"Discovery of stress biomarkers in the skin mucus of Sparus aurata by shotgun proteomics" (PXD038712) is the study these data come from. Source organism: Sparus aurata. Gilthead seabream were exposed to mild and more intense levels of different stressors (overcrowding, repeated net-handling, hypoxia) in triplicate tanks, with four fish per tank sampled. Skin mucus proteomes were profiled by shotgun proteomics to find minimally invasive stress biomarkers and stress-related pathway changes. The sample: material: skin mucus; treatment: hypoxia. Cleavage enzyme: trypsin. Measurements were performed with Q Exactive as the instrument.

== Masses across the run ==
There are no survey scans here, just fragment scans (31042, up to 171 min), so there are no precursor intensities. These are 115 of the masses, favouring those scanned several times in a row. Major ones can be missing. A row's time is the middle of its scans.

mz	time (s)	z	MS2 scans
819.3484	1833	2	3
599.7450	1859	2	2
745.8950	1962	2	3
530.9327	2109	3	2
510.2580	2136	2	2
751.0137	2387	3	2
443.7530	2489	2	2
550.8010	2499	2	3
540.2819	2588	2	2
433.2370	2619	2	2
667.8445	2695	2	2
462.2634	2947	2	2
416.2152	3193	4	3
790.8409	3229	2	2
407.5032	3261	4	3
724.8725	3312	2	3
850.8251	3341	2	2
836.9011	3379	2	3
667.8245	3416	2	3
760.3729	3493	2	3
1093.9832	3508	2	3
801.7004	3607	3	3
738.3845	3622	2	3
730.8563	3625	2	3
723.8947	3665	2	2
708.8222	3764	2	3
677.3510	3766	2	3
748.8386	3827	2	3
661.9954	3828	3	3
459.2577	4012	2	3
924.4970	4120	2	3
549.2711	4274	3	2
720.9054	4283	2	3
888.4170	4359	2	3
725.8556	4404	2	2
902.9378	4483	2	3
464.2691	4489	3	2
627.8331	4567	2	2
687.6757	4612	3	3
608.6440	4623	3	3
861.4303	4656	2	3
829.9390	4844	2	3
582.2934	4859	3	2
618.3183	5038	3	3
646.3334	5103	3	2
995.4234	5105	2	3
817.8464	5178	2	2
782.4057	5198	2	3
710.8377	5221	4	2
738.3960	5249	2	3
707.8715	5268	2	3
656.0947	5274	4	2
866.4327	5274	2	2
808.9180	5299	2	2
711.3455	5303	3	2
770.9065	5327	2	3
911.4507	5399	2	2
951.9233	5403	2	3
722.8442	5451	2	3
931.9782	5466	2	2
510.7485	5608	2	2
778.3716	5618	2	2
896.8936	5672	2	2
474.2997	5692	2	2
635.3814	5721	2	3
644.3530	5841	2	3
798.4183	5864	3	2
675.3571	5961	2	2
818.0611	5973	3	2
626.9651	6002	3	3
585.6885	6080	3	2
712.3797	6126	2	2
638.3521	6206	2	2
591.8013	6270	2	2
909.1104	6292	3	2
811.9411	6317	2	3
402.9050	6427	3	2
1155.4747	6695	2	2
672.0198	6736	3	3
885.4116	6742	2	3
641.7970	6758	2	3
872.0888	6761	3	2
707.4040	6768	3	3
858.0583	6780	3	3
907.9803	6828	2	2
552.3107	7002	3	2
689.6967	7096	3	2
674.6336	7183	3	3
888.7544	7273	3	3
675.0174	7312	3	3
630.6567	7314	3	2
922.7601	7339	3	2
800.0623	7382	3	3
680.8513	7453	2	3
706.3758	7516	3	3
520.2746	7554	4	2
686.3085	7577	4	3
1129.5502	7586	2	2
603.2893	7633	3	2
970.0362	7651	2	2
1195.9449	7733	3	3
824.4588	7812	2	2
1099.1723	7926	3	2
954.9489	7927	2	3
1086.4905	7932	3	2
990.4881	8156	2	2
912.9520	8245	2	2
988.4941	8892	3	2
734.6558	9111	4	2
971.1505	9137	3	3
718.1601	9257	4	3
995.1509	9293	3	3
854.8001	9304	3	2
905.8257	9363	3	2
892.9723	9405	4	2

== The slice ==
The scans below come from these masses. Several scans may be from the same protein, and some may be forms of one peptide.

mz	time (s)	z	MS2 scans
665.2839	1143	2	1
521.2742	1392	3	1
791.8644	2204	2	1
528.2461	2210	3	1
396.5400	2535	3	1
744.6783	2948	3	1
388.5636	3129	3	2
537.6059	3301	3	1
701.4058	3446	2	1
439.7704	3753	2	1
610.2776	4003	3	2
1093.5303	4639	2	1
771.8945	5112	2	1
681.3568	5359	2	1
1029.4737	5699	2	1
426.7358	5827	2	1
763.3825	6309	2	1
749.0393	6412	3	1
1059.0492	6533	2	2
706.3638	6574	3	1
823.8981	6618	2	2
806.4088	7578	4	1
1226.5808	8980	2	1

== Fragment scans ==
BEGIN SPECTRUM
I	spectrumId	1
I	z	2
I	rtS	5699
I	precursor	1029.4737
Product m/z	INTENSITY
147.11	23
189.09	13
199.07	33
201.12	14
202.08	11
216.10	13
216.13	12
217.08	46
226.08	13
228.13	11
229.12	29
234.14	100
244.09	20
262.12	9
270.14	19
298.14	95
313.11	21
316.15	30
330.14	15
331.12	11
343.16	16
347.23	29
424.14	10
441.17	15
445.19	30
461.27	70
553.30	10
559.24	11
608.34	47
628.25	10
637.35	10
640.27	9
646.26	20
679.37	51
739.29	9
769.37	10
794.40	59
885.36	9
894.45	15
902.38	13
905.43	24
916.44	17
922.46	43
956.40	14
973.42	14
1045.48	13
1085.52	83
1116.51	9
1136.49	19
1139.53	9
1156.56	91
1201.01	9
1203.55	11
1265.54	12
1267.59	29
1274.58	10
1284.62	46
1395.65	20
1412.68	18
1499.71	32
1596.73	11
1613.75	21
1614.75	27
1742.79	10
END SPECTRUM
Fragment assignments: y1 +K at 147.11 | y2 +S at 234.14 | y3 +I at 347.23 | y4 +N at 461.27 | y5 +F at 608.34 | y6 +A at 679.37 | y7 +D at 794.40 | y8 +Q at 922.46 | y9 +Y at 1085.52 | y10 +A at 1156.56 | y11 +Q at 1284.62 | y12 +Q at 1412.68 | y13 +S at 1499.71 | y14 +N at 1613.75 | y15 +E at 1742.79 | b2 +DT at 217.08 | b3 +V at 316.15 | b4 +E at 445.19 | b5 +N at 559.24 | b6 +S at 646.26 | b8 +QQ at 902.38 | b9 +A at 973.42 | y2-H2O at 216.13 | y8-NH3 at 905.43 | y10-NH3 at 1139.53 | y11-NH3 at 1267.59 | y12-NH3 at 1395.65 | y14-NH3 at 1596.73 | b2-H2O at 199.07 | b3-H2O at 298.14 | b6-H2O at 628.25 | b8-NH3 at 885.36 | b9-NH3 at 956.40 | a2 at 189.09 | internal TV at 201.12 | internal NS at 202.08 | internal SQ at 216.10 | internal EN-H2O at 226.08 | internal NI at 228.13 | internal VE at 229.12 | internal EN at 244.09 | internal FN at 262.12 | internal ENS-H2O at 313.11 | internal NSQ at 330.14 | internal ENS at 331.12 | internal VEN at 343.16 | y14 M+1 at 1614.75
Candidate: DTVENSQQAYQDAFNISK
Match confidence: high
From: Tyrosine 3-monooxygenase/tryptophan 5-monooxygenase activation protein beta (YWHAB, A0A671UQC4)
Likely also present: VMVAHVQEPLNAENEHDENDEENAEASAEFTDAATYK [z=4] - y5 at 553.30 | b6 at 637.35 | y7 at 769.37 | b8 at 894.45 | y8 at 916.44 | y9 at 1045.48 | y10 at 1116.51 | y11 at 1203.55 | y12 at 1274.58

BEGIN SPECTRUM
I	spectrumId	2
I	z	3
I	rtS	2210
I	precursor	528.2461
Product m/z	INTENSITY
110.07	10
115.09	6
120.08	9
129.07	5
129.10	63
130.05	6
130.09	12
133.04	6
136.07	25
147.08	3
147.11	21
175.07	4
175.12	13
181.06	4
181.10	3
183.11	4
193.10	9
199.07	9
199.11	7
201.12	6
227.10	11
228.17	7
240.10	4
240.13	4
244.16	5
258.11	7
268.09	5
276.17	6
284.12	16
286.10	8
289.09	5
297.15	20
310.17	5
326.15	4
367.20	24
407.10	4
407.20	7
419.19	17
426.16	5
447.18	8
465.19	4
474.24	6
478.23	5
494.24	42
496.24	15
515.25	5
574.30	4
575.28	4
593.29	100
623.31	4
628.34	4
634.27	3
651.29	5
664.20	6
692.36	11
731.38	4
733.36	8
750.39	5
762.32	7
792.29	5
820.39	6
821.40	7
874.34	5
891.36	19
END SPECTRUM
Fragment assignments: y1 +K at 147.11 | y2 +Y at 310.17 | y3 +G at 367.20 | y4 +E at 496.24 | y5 +P at 593.29 | y5 2+ at 297.15 | y6 +V at 692.36 | y7 +E at 821.40 | b2 +VK at 228.17 | b4 +MD at 474.24 | b5 +C[+57.0215] at 634.27 | b6 +Q at 762.32 | b7 +E at 891.36 | y1-H2O at 129.10 | y1-NH3 at 130.09 | y2-NH3 2+ at 147.08 | y4-H2O at 478.23 | y5-H2O at 575.28 | b7-NH3 at 874.34 | internal PE-CO at 199.11 | internal PE at 227.10 | internal QE-H2O at 240.10 | internal QE at 258.11 | internal PEG at 284.12 | internal C[+57.0215]Q at 289.09 | internal MDC[+57.0215] at 407.10 | internal PEGY at 447.18 | imm C(cam) at 133.04 | imm Y at 136.07
Candidate: VKMDC[+57.0215]QEVPEGYK
Match confidence: high
From: Filamin B (FLNB, A0A671XU40)

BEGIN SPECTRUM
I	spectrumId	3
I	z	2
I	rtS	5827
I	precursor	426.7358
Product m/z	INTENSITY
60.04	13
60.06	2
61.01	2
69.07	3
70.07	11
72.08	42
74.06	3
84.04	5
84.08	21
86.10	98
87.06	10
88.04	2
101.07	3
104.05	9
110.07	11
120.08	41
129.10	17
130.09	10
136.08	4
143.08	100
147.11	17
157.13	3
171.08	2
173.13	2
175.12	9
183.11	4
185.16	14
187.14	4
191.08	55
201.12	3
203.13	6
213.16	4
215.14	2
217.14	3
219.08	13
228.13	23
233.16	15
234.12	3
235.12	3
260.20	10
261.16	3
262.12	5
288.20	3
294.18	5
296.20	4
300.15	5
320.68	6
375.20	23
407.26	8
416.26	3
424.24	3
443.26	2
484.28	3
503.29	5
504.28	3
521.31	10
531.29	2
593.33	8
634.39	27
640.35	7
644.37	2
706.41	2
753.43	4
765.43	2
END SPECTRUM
Fragment assignments: y1 +K at 147.11 | y2 +L at 260.20 | y4 +FN at 521.31 | y4 2+ at 261.16 | y6 +LM at 765.43 | b2 +SL at 201.12 | y1-H2O at 129.10 | y1-NH3 at 130.09 | y4-NH3 at 504.28 | b2-H2O at 183.11 | a1 at 60.04 | a2 at 173.13 | internal FNL at 375.20 | imm K-NH3 at 84.08 | imm L/I at 86.10 | imm N at 87.06 | imm M at 104.05 | imm F at 120.08
Candidate: SLMFNLK
Match confidence: fairly high
From: PHD finger protein 3 (phf3, A0A671WWN7)

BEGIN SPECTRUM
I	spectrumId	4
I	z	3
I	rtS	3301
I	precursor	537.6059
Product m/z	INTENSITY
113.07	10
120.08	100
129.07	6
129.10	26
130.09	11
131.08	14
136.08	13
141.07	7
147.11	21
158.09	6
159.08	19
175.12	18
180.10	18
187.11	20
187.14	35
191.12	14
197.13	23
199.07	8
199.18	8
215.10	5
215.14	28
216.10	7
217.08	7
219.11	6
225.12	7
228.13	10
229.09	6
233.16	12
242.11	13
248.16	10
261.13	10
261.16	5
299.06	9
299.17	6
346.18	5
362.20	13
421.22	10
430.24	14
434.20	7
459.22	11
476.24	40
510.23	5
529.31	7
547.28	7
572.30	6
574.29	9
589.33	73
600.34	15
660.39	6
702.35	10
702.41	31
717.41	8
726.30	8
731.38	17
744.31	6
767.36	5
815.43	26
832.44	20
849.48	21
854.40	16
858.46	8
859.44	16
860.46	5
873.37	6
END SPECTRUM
Fragment assignments: y1 +K at 147.11 | y2 +T at 248.16 | y3 +N at 362.20 | y4 +N at 476.24 | y5 +I at 589.33 | y6 +I at 702.41 | y7 +F at 849.48 | b2 +GT at 159.08 | y1-H2O at 129.10 | y1-NH3 at 130.09 | y4-NH3 at 459.22 | y5-NH3 at 572.30 | b2-H2O at 141.07 | b3-H2O at 242.11 | b8-H2O at 744.31 | a2 at 131.08 | internal SE-H2O at 199.07 | internal QS at 216.10 | internal SE at 217.08 | internal IN at 228.13 | internal NN at 229.09 | internal FI-CO at 233.16 | internal FI at 261.16 | imm F at 120.08
Candidate: GTTGTQSEFIINNTK
Match confidence: high
From: Filamin B (FLNB, A0A671XU40)

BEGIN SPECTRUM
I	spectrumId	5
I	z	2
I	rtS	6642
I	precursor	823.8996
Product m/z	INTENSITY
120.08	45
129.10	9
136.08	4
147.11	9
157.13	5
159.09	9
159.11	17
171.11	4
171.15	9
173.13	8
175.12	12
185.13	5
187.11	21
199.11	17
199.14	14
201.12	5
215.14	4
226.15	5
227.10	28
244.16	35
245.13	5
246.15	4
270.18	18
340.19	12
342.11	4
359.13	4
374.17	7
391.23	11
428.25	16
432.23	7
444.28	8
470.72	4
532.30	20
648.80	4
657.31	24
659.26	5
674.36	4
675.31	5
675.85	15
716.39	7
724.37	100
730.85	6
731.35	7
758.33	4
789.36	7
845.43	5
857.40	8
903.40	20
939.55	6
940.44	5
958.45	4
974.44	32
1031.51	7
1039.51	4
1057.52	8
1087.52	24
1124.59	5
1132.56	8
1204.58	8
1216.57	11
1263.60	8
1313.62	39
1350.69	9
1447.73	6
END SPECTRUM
Fragment assignments: y1 +R at 175.12 | y2 +A at 246.15 | y3 +W at 432.23 | y5 +NE at 675.31 | y6 +N at 789.36 | y7 +N at 903.40 | y8 +A at 974.44 | y9 +L at 1087.52 | y10 +E at 1216.57 | y11 +P at 1313.62 | y11 2+ at 657.31 | y12 2+ +F at 730.85 | b2 +SV at 187.11 | y11-NH3 2+ at 648.80 | a2 at 159.11 | internal PEL at 340.19 | internal FPE at 374.17 | imm F at 120.08 | imm W at 159.09 | y12 2+ M+1 at 731.35
Candidate: SVFPELANNNEWAR
Match confidence: high
From: 26S proteasome non-ATPase regulatory subunit 3 (PSMD3, A0A671WHM3)
Likely also present: VTPPEGYDVVTVFPK [z=2] - y1 at 147.11 | b2 at 201.12 | y2 at 244.16 | y3 at 391.23 | b9 at 958.45 | b10 at 1057.52 | y10 at 1124.59 | y12 at 1350.69 | y13 at 1447.73

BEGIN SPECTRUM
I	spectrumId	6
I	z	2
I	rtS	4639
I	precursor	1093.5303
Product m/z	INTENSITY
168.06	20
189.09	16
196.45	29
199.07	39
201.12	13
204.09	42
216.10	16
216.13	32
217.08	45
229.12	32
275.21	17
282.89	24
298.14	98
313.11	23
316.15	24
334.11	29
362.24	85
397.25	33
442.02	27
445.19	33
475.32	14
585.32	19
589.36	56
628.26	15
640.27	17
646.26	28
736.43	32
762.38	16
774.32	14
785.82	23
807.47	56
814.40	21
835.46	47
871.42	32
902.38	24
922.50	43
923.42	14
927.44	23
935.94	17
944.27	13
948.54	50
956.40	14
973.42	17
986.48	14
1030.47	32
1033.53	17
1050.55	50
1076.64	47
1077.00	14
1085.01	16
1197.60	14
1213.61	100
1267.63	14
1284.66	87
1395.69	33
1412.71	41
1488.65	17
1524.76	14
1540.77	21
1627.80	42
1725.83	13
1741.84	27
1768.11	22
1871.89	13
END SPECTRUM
Relative to scan 1, this peptide measures about 128.11 Da heavier. Recurring here: scan 1's b2, b3, b4, b6, b8 and b9. Shifted by that mass: scan 1's y7 to 922.50 (y8 here), y8 to 1050.55 (y9 here), y9 to 1213.61 (y10 here), y10 to 1284.66 (y11 here), y11 to 1412.71 (y12 here).
Fragment assignments: y2 +KK at 275.21 | y3 +S at 362.24 | y4 +I at 475.32 | y5 +N at 589.36 | y6 +F at 736.43 | y7 +A at 807.47 | y8 +D at 922.50 | y9 +Q at 1050.55 | y10 +Y at 1213.61 | y11 +A at 1284.66 | y12 +Q at 1412.71 | y13 +Q at 1540.77 | y14 +S at 1627.80 | y14 2+ at 814.40 | y15 +N at 1741.84 | y15 2+ at 871.42 | y16 2+ +E at 935.94 | b2 +DT at 217.08 | b3 +V at 316.15 | b4 +E at 445.19 | b6 +NS at 646.26 | b7 +Q at 774.32 | b8 +Q at 902.38 | b9 +A at 973.42 | y9-NH3 at 1033.53 | y11-NH3 at 1267.63 | y12-NH3 at 1395.69 | y13-NH3 2+ at 762.38 | y16-NH3 2+ at 927.44 | b2-H2O at 199.07 | b3-H2O at 298.14 | b6-H2O at 628.26 | a2 at 189.09 | internal TV at 201.12 | internal SQ at 216.10 | internal SK at 216.13 | internal VE at 229.12
Candidate: DTVENSQQAYQDAFNISKK
Match confidence: fairly high
From: Tyrosine 3-monooxygenase/tryptophan 5-monooxygenase activation protein beta (YWHAB, A0A671UQC4)

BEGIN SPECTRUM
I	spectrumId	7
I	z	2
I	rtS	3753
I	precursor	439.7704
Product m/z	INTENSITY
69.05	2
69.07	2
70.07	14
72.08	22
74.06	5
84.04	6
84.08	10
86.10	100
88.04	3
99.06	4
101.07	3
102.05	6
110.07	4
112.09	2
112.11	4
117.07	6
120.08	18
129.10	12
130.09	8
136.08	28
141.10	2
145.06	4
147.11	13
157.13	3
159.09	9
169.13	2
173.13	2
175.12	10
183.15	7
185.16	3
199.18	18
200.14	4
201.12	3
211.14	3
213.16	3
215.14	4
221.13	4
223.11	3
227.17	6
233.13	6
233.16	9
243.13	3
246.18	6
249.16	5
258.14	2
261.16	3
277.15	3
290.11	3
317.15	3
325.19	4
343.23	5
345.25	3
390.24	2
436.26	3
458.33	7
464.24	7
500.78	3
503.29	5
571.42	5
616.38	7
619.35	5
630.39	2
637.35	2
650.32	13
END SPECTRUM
Fragment assignments: y1 +K at 147.11 | y2 +V at 246.18 | y3 +V at 345.25 | y4 +L at 458.33 | y5 +I at 571.42 | b2 +GS at 145.06 | y1-H2O at 129.10 | y1-NH3 at 130.09 | b3-H2O at 290.11 | a2 at 117.07 | internal LV-CO at 185.16 | internal IL-CO at 199.18 | internal LV at 213.16 | internal IL at 227.17 | internal YI-CO at 249.16 | internal YI at 277.15 | internal YIL at 390.24 | imm V at 72.08 | imm K-NH3 at 84.08 | imm L/I at 86.10 | imm Y at 136.08
Candidate: GSYILVVK
Match confidence: high
From: Filamin B (FLNB, A0A671XU40)

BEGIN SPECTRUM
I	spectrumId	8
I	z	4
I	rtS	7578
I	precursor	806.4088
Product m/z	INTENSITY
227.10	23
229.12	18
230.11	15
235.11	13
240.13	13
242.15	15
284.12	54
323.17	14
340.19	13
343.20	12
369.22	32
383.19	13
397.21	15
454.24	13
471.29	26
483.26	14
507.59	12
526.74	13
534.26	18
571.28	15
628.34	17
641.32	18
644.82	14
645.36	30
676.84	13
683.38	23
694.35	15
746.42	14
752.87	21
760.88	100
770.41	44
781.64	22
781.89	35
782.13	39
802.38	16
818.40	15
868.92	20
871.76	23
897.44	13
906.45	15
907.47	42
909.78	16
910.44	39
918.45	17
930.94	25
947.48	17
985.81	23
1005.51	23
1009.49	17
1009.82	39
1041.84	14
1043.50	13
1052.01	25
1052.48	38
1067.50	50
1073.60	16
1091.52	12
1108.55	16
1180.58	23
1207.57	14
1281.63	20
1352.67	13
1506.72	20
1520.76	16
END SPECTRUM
Fragment assignments: y3 +PPR at 369.22 | y4 +N at 483.26 | y6 +SL at 683.38 | y7 +S at 770.41 | y8 +H at 907.47 | y8 2+ at 454.24 | y9 +C[+57.0215] at 1067.50 | y10 +L at 1180.58 | y11 +T at 1281.63 | y11 2+ at 641.32 | y12 +A at 1352.67 | y12 2+ at 676.84 | y14 +PA at 1520.76 | y14 2+ at 760.88 | y14 3+ at 507.59 | y15 2+ +D at 818.40 | y16 2+ +T at 868.92 | y17 2+ +V at 918.45 | y23 3+ at 871.76 | y24 3+ +N at 909.78 | y25 3+ +I at 947.48 | y26 3+ +D at 985.81 | y27 3+ +A at 1009.49 | y28 3+ +P at 1041.84 | y28 4+ at 781.64 | b4 at 383.19 | b12 2+ at 694.35 | internal DI at 229.12 | internal PAA at 240.13 | internal PAD at 284.12 | internal PADI at 397.21 | internal DRVY at 534.26 | y28 4+ M+1 at 781.89 | y28 4+ M+2 at 782.13 | y27 3+ M+1 at 1009.82
Candidate: VPADINPDRVYFVTDPAATLC[+57.0215]HSSLNPPR
Match confidence: high
From: TAP binding protein (tapasin), tandem duplicate 1 (tapbp.1, A0A671TGC6)

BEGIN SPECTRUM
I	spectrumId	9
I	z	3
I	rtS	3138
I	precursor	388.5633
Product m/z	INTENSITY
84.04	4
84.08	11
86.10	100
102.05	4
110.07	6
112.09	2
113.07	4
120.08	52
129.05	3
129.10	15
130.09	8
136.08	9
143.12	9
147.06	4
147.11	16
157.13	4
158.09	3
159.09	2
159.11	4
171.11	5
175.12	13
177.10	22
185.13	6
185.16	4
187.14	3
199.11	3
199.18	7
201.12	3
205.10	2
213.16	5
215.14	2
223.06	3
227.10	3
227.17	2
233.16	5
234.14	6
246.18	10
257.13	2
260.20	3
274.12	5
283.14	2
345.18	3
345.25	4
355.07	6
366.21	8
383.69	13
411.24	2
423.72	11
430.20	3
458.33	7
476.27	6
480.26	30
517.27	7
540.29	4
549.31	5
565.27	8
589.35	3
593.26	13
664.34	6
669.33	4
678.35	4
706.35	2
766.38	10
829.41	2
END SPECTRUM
Against scan 7, the neutral mass is about 285.14 Da heavier. Recurring here: scan 7's y1, y2, y3 and y4. Shifted by that mass: scan 7's b2 to 430.20 (b4 here).
Fragment assignments: y1 +K at 147.11 | y2 +V at 246.18 | y3 +V at 345.25 | y4 +L at 458.33 | b4 at 430.20 | b5 +Y at 593.26 | b6 +I at 706.35 | y1-H2O at 129.10 | y1-NH3 at 130.09 | a1 at 102.05 | a5 at 565.27 | a6 at 678.35 | imm E-H2O at 84.04 | imm K-NH3 at 84.08 | imm L/I at 86.10 | imm R-NH3 at 112.09 | imm Y at 136.08
Candidate: ERGSYILVVK
Match confidence: fairly high
From: Filamin B (FLNB, A0A671XU40)

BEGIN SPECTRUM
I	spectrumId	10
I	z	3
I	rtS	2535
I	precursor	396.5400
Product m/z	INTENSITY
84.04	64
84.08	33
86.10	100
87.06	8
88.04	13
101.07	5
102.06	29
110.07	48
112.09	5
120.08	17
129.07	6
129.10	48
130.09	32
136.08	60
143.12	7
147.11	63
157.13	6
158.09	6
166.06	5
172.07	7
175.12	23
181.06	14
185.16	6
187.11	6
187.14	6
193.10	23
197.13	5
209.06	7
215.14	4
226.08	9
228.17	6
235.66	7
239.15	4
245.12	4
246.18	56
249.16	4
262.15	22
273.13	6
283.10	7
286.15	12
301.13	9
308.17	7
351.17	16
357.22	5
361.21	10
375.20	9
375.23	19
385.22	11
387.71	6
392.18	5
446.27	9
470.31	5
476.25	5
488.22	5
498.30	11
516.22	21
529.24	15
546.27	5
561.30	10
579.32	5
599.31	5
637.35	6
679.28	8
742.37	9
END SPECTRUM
Fragment assignments: y1 +K at 147.11 | y2 +V at 246.18 | y3 +D at 361.21 | y5 +YI at 637.35 | y6 2+ +H at 387.71 | y1-H2O at 129.10 | y1-NH3 at 130.09 | y2-H2O at 228.17 | b2-H2O at 226.08 | b3-H2O at 283.10 | a1 at 102.06 | internal NG at 172.07 | internal HY-CO at 273.13 | internal HY at 301.13 | internal GIH at 308.17 | internal YID at 392.18 | internal HYID at 529.24 | imm E-H2O at 84.04 | imm K-NH3 at 84.08 | imm L/I at 86.10 | imm N at 87.06 | imm D at 88.04 | imm H at 110.07 | imm Y at 136.08
Candidate: ENGIHYIDVK
Match confidence: high
From: Filamin B (FLNB, A0A671XU40)
Likely also present: VRELEDALSR [z=3] - y1 at 175.12 | y2 at 262.15 | y3 at 375.23 | b3 at 385.22 | y4 at 446.27 | b4 at 498.30 | y5 at 561.30 | b6 at 742.37

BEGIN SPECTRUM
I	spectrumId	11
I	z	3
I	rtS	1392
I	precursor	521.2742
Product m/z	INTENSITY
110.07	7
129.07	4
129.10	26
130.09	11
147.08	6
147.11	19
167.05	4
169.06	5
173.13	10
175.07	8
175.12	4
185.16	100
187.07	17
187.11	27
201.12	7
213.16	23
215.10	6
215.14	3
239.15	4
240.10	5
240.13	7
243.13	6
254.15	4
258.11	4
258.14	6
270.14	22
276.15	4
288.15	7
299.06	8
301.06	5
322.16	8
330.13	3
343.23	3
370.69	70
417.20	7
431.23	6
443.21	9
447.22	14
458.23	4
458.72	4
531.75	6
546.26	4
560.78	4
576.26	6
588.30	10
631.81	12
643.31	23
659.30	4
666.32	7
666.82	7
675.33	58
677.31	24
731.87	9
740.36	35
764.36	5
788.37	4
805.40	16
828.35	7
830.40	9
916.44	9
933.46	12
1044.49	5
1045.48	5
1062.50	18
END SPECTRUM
Fragment assignments: y1 +K at 147.11 | y2 +E at 276.15 | y4 +GN at 447.22 | y5 +E at 576.26 | y6 +T at 677.31 | y7 +K at 805.40 | y8 +Q at 933.46 | y9 +E at 1062.50 | y9 2+ at 531.75 | y10 2+ +I at 588.30 | y11 2+ +S at 631.81 | y12 2+ +S at 675.33 | y13 2+ +I at 731.87 | b2 +VI at 213.16 | y1-H2O at 129.10 | y1-NH3 at 130.09 | y2-H2O at 258.14 | y6-H2O at 659.30 | y7-NH3 at 788.37 | y8-NH3 at 916.44 | y8-H2O 2+ at 458.23 | y8-NH3 2+ at 458.72 | y9-H2O at 1044.49 | y9-NH3 at 1045.48 | y12-H2O 2+ at 666.32 | y12-NH3 2+ at 666.82 | a2 at 185.16 | internal SS-CO at 147.08 | internal EG-H2O at 169.06 | internal IS-CO at 173.13 | internal SS at 175.07 | internal EG at 187.07 | internal IS at 201.12 | internal IE-CO at 215.14 | internal EQ-H2O at 240.10 | internal IE at 243.13 | internal EQ at 258.11 | internal ISS-H2O at 270.14 | internal ISS at 288.15 | internal SSIE at 417.20
Candidate: VISSIEQKTEGNEK
Match confidence: high
From: Tyrosine 3-monooxygenase/tryptophan 5-monooxygenase activation protein beta (YWHAB, A0A671UQC4)

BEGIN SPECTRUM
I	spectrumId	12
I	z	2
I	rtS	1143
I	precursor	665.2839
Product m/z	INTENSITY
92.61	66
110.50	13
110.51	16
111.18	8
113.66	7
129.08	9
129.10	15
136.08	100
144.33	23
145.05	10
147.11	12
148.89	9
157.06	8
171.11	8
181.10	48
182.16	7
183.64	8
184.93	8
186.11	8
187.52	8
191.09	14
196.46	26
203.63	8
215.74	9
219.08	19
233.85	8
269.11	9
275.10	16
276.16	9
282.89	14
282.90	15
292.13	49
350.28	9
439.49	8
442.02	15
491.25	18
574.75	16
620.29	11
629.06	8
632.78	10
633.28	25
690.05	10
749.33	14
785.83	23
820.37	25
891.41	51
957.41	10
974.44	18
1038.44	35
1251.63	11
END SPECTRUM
Fragment assignments: y1 +K at 147.11 | y2 +E at 276.16 | y5 +GSA at 491.25 | y6 +E at 620.29 | y7 +E at 749.33 | y8 +A at 820.37 | y9 +A at 891.41 | y10 +M[+15.9949] at 1038.44 | b2 +YQ at 292.13 | y1-H2O at 129.10 | y10-CH4SO at 974.44 | y11-H2O 2+ at 574.75 | b2-NH3 at 275.10 | imm Y at 136.08
Candidate: YQM[+15.9949]AAEEGSAEK
Match confidence: high
From: LIM domain and actin binding 1a (lima1a, A0A671V811)

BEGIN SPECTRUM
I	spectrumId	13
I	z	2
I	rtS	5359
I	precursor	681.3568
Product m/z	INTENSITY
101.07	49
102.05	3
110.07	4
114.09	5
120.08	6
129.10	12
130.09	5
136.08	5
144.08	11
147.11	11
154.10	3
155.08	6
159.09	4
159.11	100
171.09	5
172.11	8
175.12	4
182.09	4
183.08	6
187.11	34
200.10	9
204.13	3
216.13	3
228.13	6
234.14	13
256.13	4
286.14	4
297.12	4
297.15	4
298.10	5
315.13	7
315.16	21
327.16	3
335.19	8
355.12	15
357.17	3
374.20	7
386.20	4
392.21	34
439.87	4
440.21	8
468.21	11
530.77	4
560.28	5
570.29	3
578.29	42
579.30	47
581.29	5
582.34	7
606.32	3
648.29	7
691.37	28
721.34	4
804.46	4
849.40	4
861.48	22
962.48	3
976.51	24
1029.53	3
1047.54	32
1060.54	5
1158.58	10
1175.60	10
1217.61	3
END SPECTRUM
Fragment assignments: y1 +K at 147.11 | y2 +S at 234.14 | y3 +T at 335.19 | y4 +G at 392.21 | y5 +W at 578.29 | y6 +L at 691.37 | y7 +L at 804.46 | y8 +G at 861.48 | y9 +D at 976.51 | y10 +A at 1047.54 | y11 +Q at 1175.60 | b2 +SV at 187.11 | b3 +Q at 315.16 | b4 +A at 386.20 | y1-H2O at 129.10 | y1-NH3 at 130.09 | y2-H2O at 216.13 | y4-H2O at 374.20 | y5-H2O at 560.28 | y10-H2O at 1029.53 | y11-NH3 at 1158.58 | y11-H2O 2+ at 579.30 | b3-H2O at 297.15 | a2 at 159.11 | internal QA-CO at 172.11 | internal QA at 200.10 | internal VQ at 228.13 | internal DGL at 286.14 | internal QAD at 315.13 | internal ADGL at 357.17 | imm Q at 101.07 | imm W at 159.09
Candidate: SVQADGLLWGTSK
Match confidence: high
From: Eukaryotic translation elongation factor 1 delta b (guanine nucleotide exchange protein) (EEF1D, A0A671VTI6)

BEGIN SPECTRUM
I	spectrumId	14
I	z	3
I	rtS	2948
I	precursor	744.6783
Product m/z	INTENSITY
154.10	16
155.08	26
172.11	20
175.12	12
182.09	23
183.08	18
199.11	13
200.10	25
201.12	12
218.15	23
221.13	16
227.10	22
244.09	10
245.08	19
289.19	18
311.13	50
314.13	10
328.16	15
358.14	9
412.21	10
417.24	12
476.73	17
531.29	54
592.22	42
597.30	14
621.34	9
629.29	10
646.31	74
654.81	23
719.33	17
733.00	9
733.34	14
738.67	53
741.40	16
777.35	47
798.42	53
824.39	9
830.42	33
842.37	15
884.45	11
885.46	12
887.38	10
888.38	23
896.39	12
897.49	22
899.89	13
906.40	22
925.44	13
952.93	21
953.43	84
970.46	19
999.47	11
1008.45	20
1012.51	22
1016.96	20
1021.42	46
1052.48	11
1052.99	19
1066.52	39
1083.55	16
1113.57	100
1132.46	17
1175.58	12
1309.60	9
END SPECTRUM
Fragment assignments: none
Candidate: unassigned

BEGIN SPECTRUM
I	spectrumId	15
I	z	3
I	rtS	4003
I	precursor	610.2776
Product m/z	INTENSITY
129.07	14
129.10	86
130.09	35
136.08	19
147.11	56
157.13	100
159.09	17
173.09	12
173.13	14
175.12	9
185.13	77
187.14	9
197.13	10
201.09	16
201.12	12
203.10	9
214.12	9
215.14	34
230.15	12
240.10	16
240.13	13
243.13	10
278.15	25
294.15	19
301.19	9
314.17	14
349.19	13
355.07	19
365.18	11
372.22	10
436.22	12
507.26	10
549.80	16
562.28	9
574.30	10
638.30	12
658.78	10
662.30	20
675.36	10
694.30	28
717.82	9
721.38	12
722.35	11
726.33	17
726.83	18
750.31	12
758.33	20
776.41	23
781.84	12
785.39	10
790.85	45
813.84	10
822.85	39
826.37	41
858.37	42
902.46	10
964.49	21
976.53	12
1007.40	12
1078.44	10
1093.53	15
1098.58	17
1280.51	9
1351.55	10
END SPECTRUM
Fragment assignments: y1 +K at 147.11 | y2 +M[+15.9949] at 294.15 | y3 +A at 365.18 | y4 +A at 436.22 | y5 +A at 507.26 | y6 +M at 638.30 | y11 2+ at 658.78 | y12 2+ +A at 694.30 | y13 2+ +Q at 758.33 | y14 2+ +E at 822.85 | y15 2+ +A at 858.37 | b2 +LA at 185.13 | b3 +E at 314.17 | y1-H2O at 129.10 | y1-NH3 at 130.09 | y2-CH4SO at 230.15 | y3-CH4SO at 301.19 | y4-CH4SO at 372.22 | y6-CH4SO at 574.30 | y12-CH4SO 2+ at 662.30 | y13-CH4SO 2+ at 726.33 | y14-CH4SO 2+ at 790.85 | y14-H2O 2+ at 813.84 | y15-CH4SO 2+ at 826.37 | a2 at 157.13 | internal AE-CO at 173.09 | internal AE at 201.09 | internal AAA at 214.12 | imm Y at 136.08 | y13-CH4SO 2+ M+1 at 726.83
Candidate: LAEQAERYDDMAAAM[+15.9949]K
Match confidence: high
From: Tyrosine 3-monooxygenase/tryptophan 5-monooxygenase activation protein beta (YWHAB, A0A671UQC4)
Likely also present: ELSITLESAQK [z=2] - b2 at 243.13 | y5 at 562.28 | y6 at 675.36 | y7 at 776.41 | y9 at 976.53

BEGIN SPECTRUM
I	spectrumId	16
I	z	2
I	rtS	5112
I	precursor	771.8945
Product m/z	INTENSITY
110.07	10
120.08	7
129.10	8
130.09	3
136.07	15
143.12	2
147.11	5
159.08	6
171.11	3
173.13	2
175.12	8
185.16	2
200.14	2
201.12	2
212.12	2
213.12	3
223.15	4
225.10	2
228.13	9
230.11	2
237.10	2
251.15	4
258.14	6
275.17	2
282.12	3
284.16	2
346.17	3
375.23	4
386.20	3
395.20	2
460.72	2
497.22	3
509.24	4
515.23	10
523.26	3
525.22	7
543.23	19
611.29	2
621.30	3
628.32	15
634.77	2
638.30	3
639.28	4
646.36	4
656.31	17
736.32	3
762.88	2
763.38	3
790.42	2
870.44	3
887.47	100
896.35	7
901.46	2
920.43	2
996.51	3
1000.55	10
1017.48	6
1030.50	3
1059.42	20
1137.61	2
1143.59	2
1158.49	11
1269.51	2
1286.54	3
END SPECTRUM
Fragment assignments: y1 +R at 175.12 | y5 at 646.36 | y7 +GS at 790.42 | y8 +P at 887.47 | y9 +I at 1000.55 | y10 +H at 1137.61 | b5 at 543.23 | b6 +I at 656.31 | y8-NH3 at 870.44 | b5-H2O at 525.22 | b6-H2O at 638.30 | b6-NH3 at 639.28 | a5 at 515.23 | a6 at 628.32 | prec-H2O 2+ at 762.88 | prec-NH3 2+ at 763.38 | internal QV-CO at 200.14 | internal HI-CO at 223.15 | internal SH at 225.10 | internal QV at 228.13 | internal HI at 251.15 | internal GSH at 282.12 | internal GSHI at 395.20 | imm H at 110.07 | imm F at 120.08
Candidate: FNGSHIPGSPFQVR
Match confidence: fairly high
From: Filamin B (FLNB, A0A671XU40)
Likely also present: SAVQVYC[+57.0215]DMDSLR [z=2] - b2 at 159.08 | b3 at 258.14 | y3 at 375.23 | b4 at 386.20 | y5 at 621.30 | y6 at 736.32 | y7 at 896.35 | y8 at 1059.42 | y9 at 1158.49 | y10 at 1286.54

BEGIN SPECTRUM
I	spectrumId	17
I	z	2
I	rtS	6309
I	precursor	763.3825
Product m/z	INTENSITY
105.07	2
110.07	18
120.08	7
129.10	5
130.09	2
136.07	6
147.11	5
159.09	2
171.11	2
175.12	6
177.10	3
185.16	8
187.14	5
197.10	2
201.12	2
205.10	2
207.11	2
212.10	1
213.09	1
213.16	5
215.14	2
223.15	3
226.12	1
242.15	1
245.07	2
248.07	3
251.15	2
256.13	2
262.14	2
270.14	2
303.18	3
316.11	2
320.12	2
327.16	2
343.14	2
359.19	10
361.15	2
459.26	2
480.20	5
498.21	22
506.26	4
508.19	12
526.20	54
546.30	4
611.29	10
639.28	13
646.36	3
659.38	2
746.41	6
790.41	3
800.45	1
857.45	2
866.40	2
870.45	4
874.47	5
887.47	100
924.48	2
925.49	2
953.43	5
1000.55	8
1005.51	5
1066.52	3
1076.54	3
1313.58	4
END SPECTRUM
Fragment assignments: y1 +R at 175.12 | y5 at 646.36 | y7 +GS at 790.41 | y8 +P at 887.47 | y9 +I at 1000.55 | b5 at 526.20 | b6 +I at 639.28 | y8-NH3 at 870.45 | b5-H2O at 508.19 | a5 at 498.21 | a6 at 611.29 | internal HI-CO at 223.15 | internal HI at 251.15 | imm H at 110.07 | imm F at 120.08
Candidate: FN[-17.0265]GSHIPGSPFQVR
Match confidence: very low
From: Filamin B (FLNB, A0A671XU40), if the peptide is right

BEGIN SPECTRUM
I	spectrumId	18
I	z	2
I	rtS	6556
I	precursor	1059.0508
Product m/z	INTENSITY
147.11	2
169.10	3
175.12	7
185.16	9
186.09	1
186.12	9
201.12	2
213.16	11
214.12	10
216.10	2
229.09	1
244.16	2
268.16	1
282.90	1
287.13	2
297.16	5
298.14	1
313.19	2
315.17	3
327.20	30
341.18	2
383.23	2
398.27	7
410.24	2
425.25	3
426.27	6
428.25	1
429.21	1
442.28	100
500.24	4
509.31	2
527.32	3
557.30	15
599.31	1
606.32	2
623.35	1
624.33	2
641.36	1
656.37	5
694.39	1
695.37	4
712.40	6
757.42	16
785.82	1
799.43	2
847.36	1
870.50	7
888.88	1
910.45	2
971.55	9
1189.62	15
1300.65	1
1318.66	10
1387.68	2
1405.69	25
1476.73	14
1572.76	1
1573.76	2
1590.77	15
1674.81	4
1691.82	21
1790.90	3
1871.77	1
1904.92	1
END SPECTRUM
Fragment assignments: y1 +R at 175.12 | y4 +PAV at 442.28 | y5 +D at 557.30 | y6 +V at 656.37 | y7 +T at 757.42 | y8 +L at 870.50 | y9 +T at 971.55 | y11 +MS at 1189.62 | y12 +E at 1318.66 | y13 +S at 1405.69 | y14 +A at 1476.73 | y15 +N at 1590.77 | y16 +T at 1691.82 | y17 +V at 1790.90 | y18 +N at 1904.92 | b2 +LV at 213.16 | b3 +N at 327.20 | b4 +V at 426.27 | b5 +T at 527.32 | b6 +N at 641.36 | b7 +A at 712.40 | b8 +S at 799.43 | y4-NH3 at 425.25 | y12-H2O at 1300.65 | y13-H2O at 1387.68 | y15-H2O at 1572.76 | y15-NH3 at 1573.76 | y16-NH3 at 1674.81 | b5-H2O at 509.31 | b6-H2O at 623.35 | b6-NH3 at 624.33 | b7-H2O at 694.39 | b7-NH3 at 695.37 | b9-H2O at 910.45 | a2 at 185.16 | a4 at 398.27 | internal PA at 169.10 | internal NA at 186.09 | internal VN-CO at 186.12 | internal VT at 201.12 | internal VN at 214.12 | internal TN at 216.10 | internal PAV at 268.16 | internal TNA at 287.13 | internal NVT-H2O at 297.16 | internal VNV at 313.19 | internal NVT at 315.17 | internal NVTN at 429.21
Candidate: LVNVTNASEMSTLTVDPAVR
Match confidence: high
From: Filamin B (FLNB, A0A671XU40)

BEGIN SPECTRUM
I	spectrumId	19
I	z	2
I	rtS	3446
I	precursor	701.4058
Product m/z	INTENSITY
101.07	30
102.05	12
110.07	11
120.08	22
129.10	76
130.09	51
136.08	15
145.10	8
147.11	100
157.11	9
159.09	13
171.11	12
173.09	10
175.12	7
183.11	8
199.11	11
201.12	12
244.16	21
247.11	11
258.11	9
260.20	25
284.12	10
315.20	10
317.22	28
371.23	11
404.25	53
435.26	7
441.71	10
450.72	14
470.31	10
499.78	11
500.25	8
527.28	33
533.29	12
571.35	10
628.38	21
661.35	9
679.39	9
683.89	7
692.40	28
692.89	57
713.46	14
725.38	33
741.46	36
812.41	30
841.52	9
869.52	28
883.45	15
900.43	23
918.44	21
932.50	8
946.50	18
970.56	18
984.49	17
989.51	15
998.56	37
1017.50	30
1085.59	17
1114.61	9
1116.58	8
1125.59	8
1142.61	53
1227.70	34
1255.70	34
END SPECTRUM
Fragment assignments: y1 +K at 147.11 | y2 +L at 260.20 | y3 +G at 317.22 | y4 +S at 404.25 | y5 +E at 533.29 | y6 +Q at 661.35 | y9 +TGL at 932.50 | b3 +RLT at 371.23 | b4 +V at 470.31 | b5 +T at 571.35 | b6 +G at 628.38 | b7 +L at 741.46 | b8 +Q at 869.52 | b8 2+ at 435.26 | b9 +E at 998.56 | b9 2+ at 499.78 | b10 +S at 1085.59 | b11 +G at 1142.61 | b12 +L at 1255.70 | y1-H2O at 129.10 | y1-NH3 at 130.09 | y11-H2O at 1114.61 | b11-NH3 at 1125.59 | a7 at 713.46 | a8 at 841.52 | a9 at 970.56 | a12 at 1227.70 | prec-H2O 2+ at 692.40 | prec-NH3 2+ at 692.89 | internal GL at 171.11 | internal TV-H2O at 183.11 | internal TV at 201.12 | internal QE at 258.11 | imm Q at 101.07 | imm E at 102.05
Candidate: RLTVTGLQESGLK
Match confidence: fairly high
From: Filamin B (FLNB, A0A671XU40)

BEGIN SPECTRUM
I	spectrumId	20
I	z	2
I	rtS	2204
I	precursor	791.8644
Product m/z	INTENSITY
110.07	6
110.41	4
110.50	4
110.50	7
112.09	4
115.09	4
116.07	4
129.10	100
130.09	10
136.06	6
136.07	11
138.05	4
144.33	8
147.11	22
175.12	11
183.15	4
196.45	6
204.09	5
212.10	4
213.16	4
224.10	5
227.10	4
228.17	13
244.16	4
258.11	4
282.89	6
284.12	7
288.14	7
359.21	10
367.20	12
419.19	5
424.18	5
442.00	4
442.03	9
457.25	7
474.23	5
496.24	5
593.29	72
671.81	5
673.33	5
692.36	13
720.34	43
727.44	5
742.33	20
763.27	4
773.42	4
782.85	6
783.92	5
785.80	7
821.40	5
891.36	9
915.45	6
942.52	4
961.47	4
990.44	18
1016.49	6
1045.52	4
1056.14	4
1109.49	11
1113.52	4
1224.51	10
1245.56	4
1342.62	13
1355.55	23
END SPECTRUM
Same neutral mass as scan 2, at another charge and at about the same time. Recurring here: scan 2's b4, b7, y1, y3, y4, y5, y6 and y7.
Fragment assignments: y1 +K at 147.11 | y3 +GY at 367.20 | y4 +E at 496.24 | y5 +P at 593.29 | y6 +V at 692.36 | y7 +E at 821.40 | y9 +C[+57.0215]Q at 1109.49 | y10 +D at 1224.51 | y11 +M at 1355.55 | y12 2+ +K at 742.33 | b2 +VK at 228.17 | b3 +M at 359.21 | b4 +D at 474.23 | b7 +C[+57.0215]QE at 891.36 | b8 +V at 990.44 | y1-H2O at 129.10 | y1-NH3 at 130.09 | prec-H2O 2+ at 782.85 | internal PE at 227.10 | internal QE at 258.11 | internal PEG at 284.12 | imm Y at 136.07
Candidate: VKMDC[+57.0215]QEVPEGYK
Match confidence: high
From: Filamin B (FLNB, A0A671XU40)

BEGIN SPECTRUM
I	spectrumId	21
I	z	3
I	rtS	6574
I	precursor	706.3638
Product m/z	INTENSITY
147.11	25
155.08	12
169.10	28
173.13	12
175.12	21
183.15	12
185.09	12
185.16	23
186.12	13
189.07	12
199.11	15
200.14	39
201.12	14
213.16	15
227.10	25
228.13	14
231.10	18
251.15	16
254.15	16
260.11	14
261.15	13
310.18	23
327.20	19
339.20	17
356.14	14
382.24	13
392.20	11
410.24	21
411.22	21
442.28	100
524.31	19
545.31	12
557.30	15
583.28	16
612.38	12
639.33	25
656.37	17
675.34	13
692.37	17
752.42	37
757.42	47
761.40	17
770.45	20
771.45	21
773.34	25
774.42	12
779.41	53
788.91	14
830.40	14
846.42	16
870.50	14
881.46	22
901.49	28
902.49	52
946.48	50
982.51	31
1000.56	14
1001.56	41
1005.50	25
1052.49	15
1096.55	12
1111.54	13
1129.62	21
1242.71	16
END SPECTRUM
The same neutral mass as scan 18, in a different charge state and at about the same time. The peaks in common include scan 18's b2, b3, y1, y4, y5, y6, y7 and y8.
Fragment assignments: y1 +R at 175.12 | y4 +PAV at 442.28 | y5 +D at 557.30 | y6 +V at 656.37 | y7 +T at 757.42 | y8 +L at 870.50 | y16 2+ at 846.42 | b2 +LV at 213.16 | b3 +N at 327.20 | b3-NH3 at 310.18 | a2 at 185.16
Candidate: LVNVTNASEMSTLTVDPAVR
Match confidence: fairly high
From: Filamin B (FLNB, A0A671XU40)

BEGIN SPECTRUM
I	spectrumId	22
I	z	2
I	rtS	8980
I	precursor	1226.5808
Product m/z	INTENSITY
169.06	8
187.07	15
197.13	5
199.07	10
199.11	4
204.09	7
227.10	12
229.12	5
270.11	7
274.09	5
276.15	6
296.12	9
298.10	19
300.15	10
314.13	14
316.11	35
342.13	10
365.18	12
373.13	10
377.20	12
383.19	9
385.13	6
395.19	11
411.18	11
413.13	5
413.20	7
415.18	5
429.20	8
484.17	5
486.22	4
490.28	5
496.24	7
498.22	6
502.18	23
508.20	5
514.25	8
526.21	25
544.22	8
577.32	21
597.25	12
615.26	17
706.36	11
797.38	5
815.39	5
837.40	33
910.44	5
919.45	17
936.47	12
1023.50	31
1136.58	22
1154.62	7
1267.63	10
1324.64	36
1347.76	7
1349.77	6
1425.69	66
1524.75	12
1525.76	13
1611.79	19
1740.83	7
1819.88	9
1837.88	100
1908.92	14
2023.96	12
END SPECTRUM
Fragment assignments: y2 +EK at 276.15 | y3 +T at 377.20 | y4 +L at 490.28 | y5 +S at 577.32 | y6 +E at 706.36 | y7 +M at 837.40 | y8 +V at 936.47 | y9 +S at 1023.50 | y10 +L at 1136.58 | y11 +M at 1267.63 | y12 +G at 1324.64 | y13 +T at 1425.69 | y14 +V at 1524.75 | y15 +S at 1611.79 | y16 +E at 1740.83 | y17 +P at 1837.88 | y17 2+ at 919.45 | y18 +A at 1908.92 | y19 +D at 2023.96 | b2 +EG at 187.07 | b3 +E at 316.11 | b4 +I at 429.20 | b5 +D at 544.22 | b6 +A at 615.26 | y17-H2O at 1819.88 | y17-H2O 2+ at 910.44 | b2-H2O at 169.06 | b3-H2O at 298.10 | b4-H2O at 411.18 | b5-H2O at 526.21 | b6-H2O at 597.25 | internal PE-CO at 199.11 | internal PE at 227.10 | internal ID at 229.12 | internal PES-H2O at 296.12 | internal GEI at 300.15 | internal PES at 314.13 | internal PESV at 413.20 | internal GEID at 415.18 | internal PESVT at 514.25 | y14 M+1 at 1525.76
Candidate: EGEIDAPESVTGMLSVMESLTEK
Match confidence: high
From: C-factor-like (LOC115575889, A0A671YXM1)

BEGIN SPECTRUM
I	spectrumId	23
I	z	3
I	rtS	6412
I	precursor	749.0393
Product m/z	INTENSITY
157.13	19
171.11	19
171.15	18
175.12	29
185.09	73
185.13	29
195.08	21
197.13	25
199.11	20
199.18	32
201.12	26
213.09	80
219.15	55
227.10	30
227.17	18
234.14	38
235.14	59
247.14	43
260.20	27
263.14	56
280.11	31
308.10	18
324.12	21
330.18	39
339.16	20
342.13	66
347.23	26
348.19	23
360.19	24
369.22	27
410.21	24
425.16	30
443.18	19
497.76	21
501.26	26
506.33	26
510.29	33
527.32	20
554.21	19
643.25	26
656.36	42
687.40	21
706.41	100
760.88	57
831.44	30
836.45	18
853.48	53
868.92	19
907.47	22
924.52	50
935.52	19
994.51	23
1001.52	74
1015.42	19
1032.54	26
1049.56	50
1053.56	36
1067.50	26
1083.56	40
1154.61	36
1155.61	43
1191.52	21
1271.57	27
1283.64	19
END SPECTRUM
Relative to scan 8, the neutral mass is about 977.51 Da lighter. The peaks in common include scan 8's y3, y8, y9, y14 2+ and y16 2+.
Fragment assignments: y1 +R at 175.12 | y3 +PP at 369.22 | y8 at 907.47 | y9 +C[+57.0215] at 1067.50 | y14 2+ at 760.88 | y16 2+ +TD at 868.92 | b2 +VY at 263.14 | b3 +F at 410.21 | a2 at 235.14
Candidate: VYFVTDPAATLC[+57.0215]HSSLNPPR
Match confidence: fairly high
From: TAP binding protein (tapasin), tandem duplicate 1 (tapbp.1, A0A671TGC6)

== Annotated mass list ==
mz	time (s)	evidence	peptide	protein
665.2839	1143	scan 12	YQM[+15.9949]AAEEGSAEK	lima1a
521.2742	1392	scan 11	VISSIEQKTEGNEK	YWHAB
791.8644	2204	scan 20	VKMDC[+57.0215]QEVPEGYK	FLNB
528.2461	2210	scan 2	VKMDC[+57.0215]QEVPEGYK	FLNB
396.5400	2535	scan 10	ENGIHYIDVK	FLNB
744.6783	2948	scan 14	unlabelled	-
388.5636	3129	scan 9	ERGSYILVVK	FLNB
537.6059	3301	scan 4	GTTGTQSEFIINNTK	FLNB
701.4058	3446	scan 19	RLTVTGLQESGLK	FLNB
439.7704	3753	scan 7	GSYILVVK	FLNB
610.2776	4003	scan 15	LAEQAERYDDMAAAM[+15.9949]K	YWHAB
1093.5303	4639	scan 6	DTVENSQQAYQDAFNISKK	YWHAB
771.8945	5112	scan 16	FNGSHIPGSPFQVR	FLNB
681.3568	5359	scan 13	SVQADGLLWGTSK	EEF1D
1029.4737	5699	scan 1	DTVENSQQAYQDAFNISK	YWHAB
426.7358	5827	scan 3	SLMFNLK	phf3
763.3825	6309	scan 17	FN[-17.0265]GSHIPGSPFQVR (only a guess)	FLNB, if the peptide is right
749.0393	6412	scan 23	VYFVTDPAATLC[+57.0215]HSSLNPPR	tapbp.1
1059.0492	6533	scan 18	LVNVTNASEMSTLTVDPAVR	FLNB
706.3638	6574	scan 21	LVNVTNASEMSTLTVDPAVR	FLNB
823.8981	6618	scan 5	SVFPELANNNEWAR	PSMD3
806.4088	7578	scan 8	VPADINPDRVYFVTDPAATLC[+57.0215]HSSLNPPR	tapbp.1
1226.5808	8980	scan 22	EGEIDAPESVTGMLSVMESLTEK	C-factor-like (A0A671YXM1)

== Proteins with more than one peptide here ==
- Scans 1, 6, 11 and 15: 4 peptides of Tyrosine 3-monooxygenase/tryptophan 5-monooxygenase activation protein beta (YWHAB, A0A671UQC4). These scans cover residues 12-27, 61-74 and 140-158 of its 244 residues.
- Scans 2, 4, 7, 9, 10, 16, 18, 19, 20 and 21: 8 peptides of Filamin B (FLNB, A0A671XU40). These scans cover residues 2290-2302, 2352-2375, 2398-2412, 2428-2440, 2477-2496 and 2580-2589 of its 2605 residues. Scan 17 may belong here too.
- Scans 8 and 23: 2 peptides of TAP binding protein (tapasin), tandem duplicate 1 (tapbp.1, A0A671TGC6). These scans cover residues 71-99 of its 442 residues.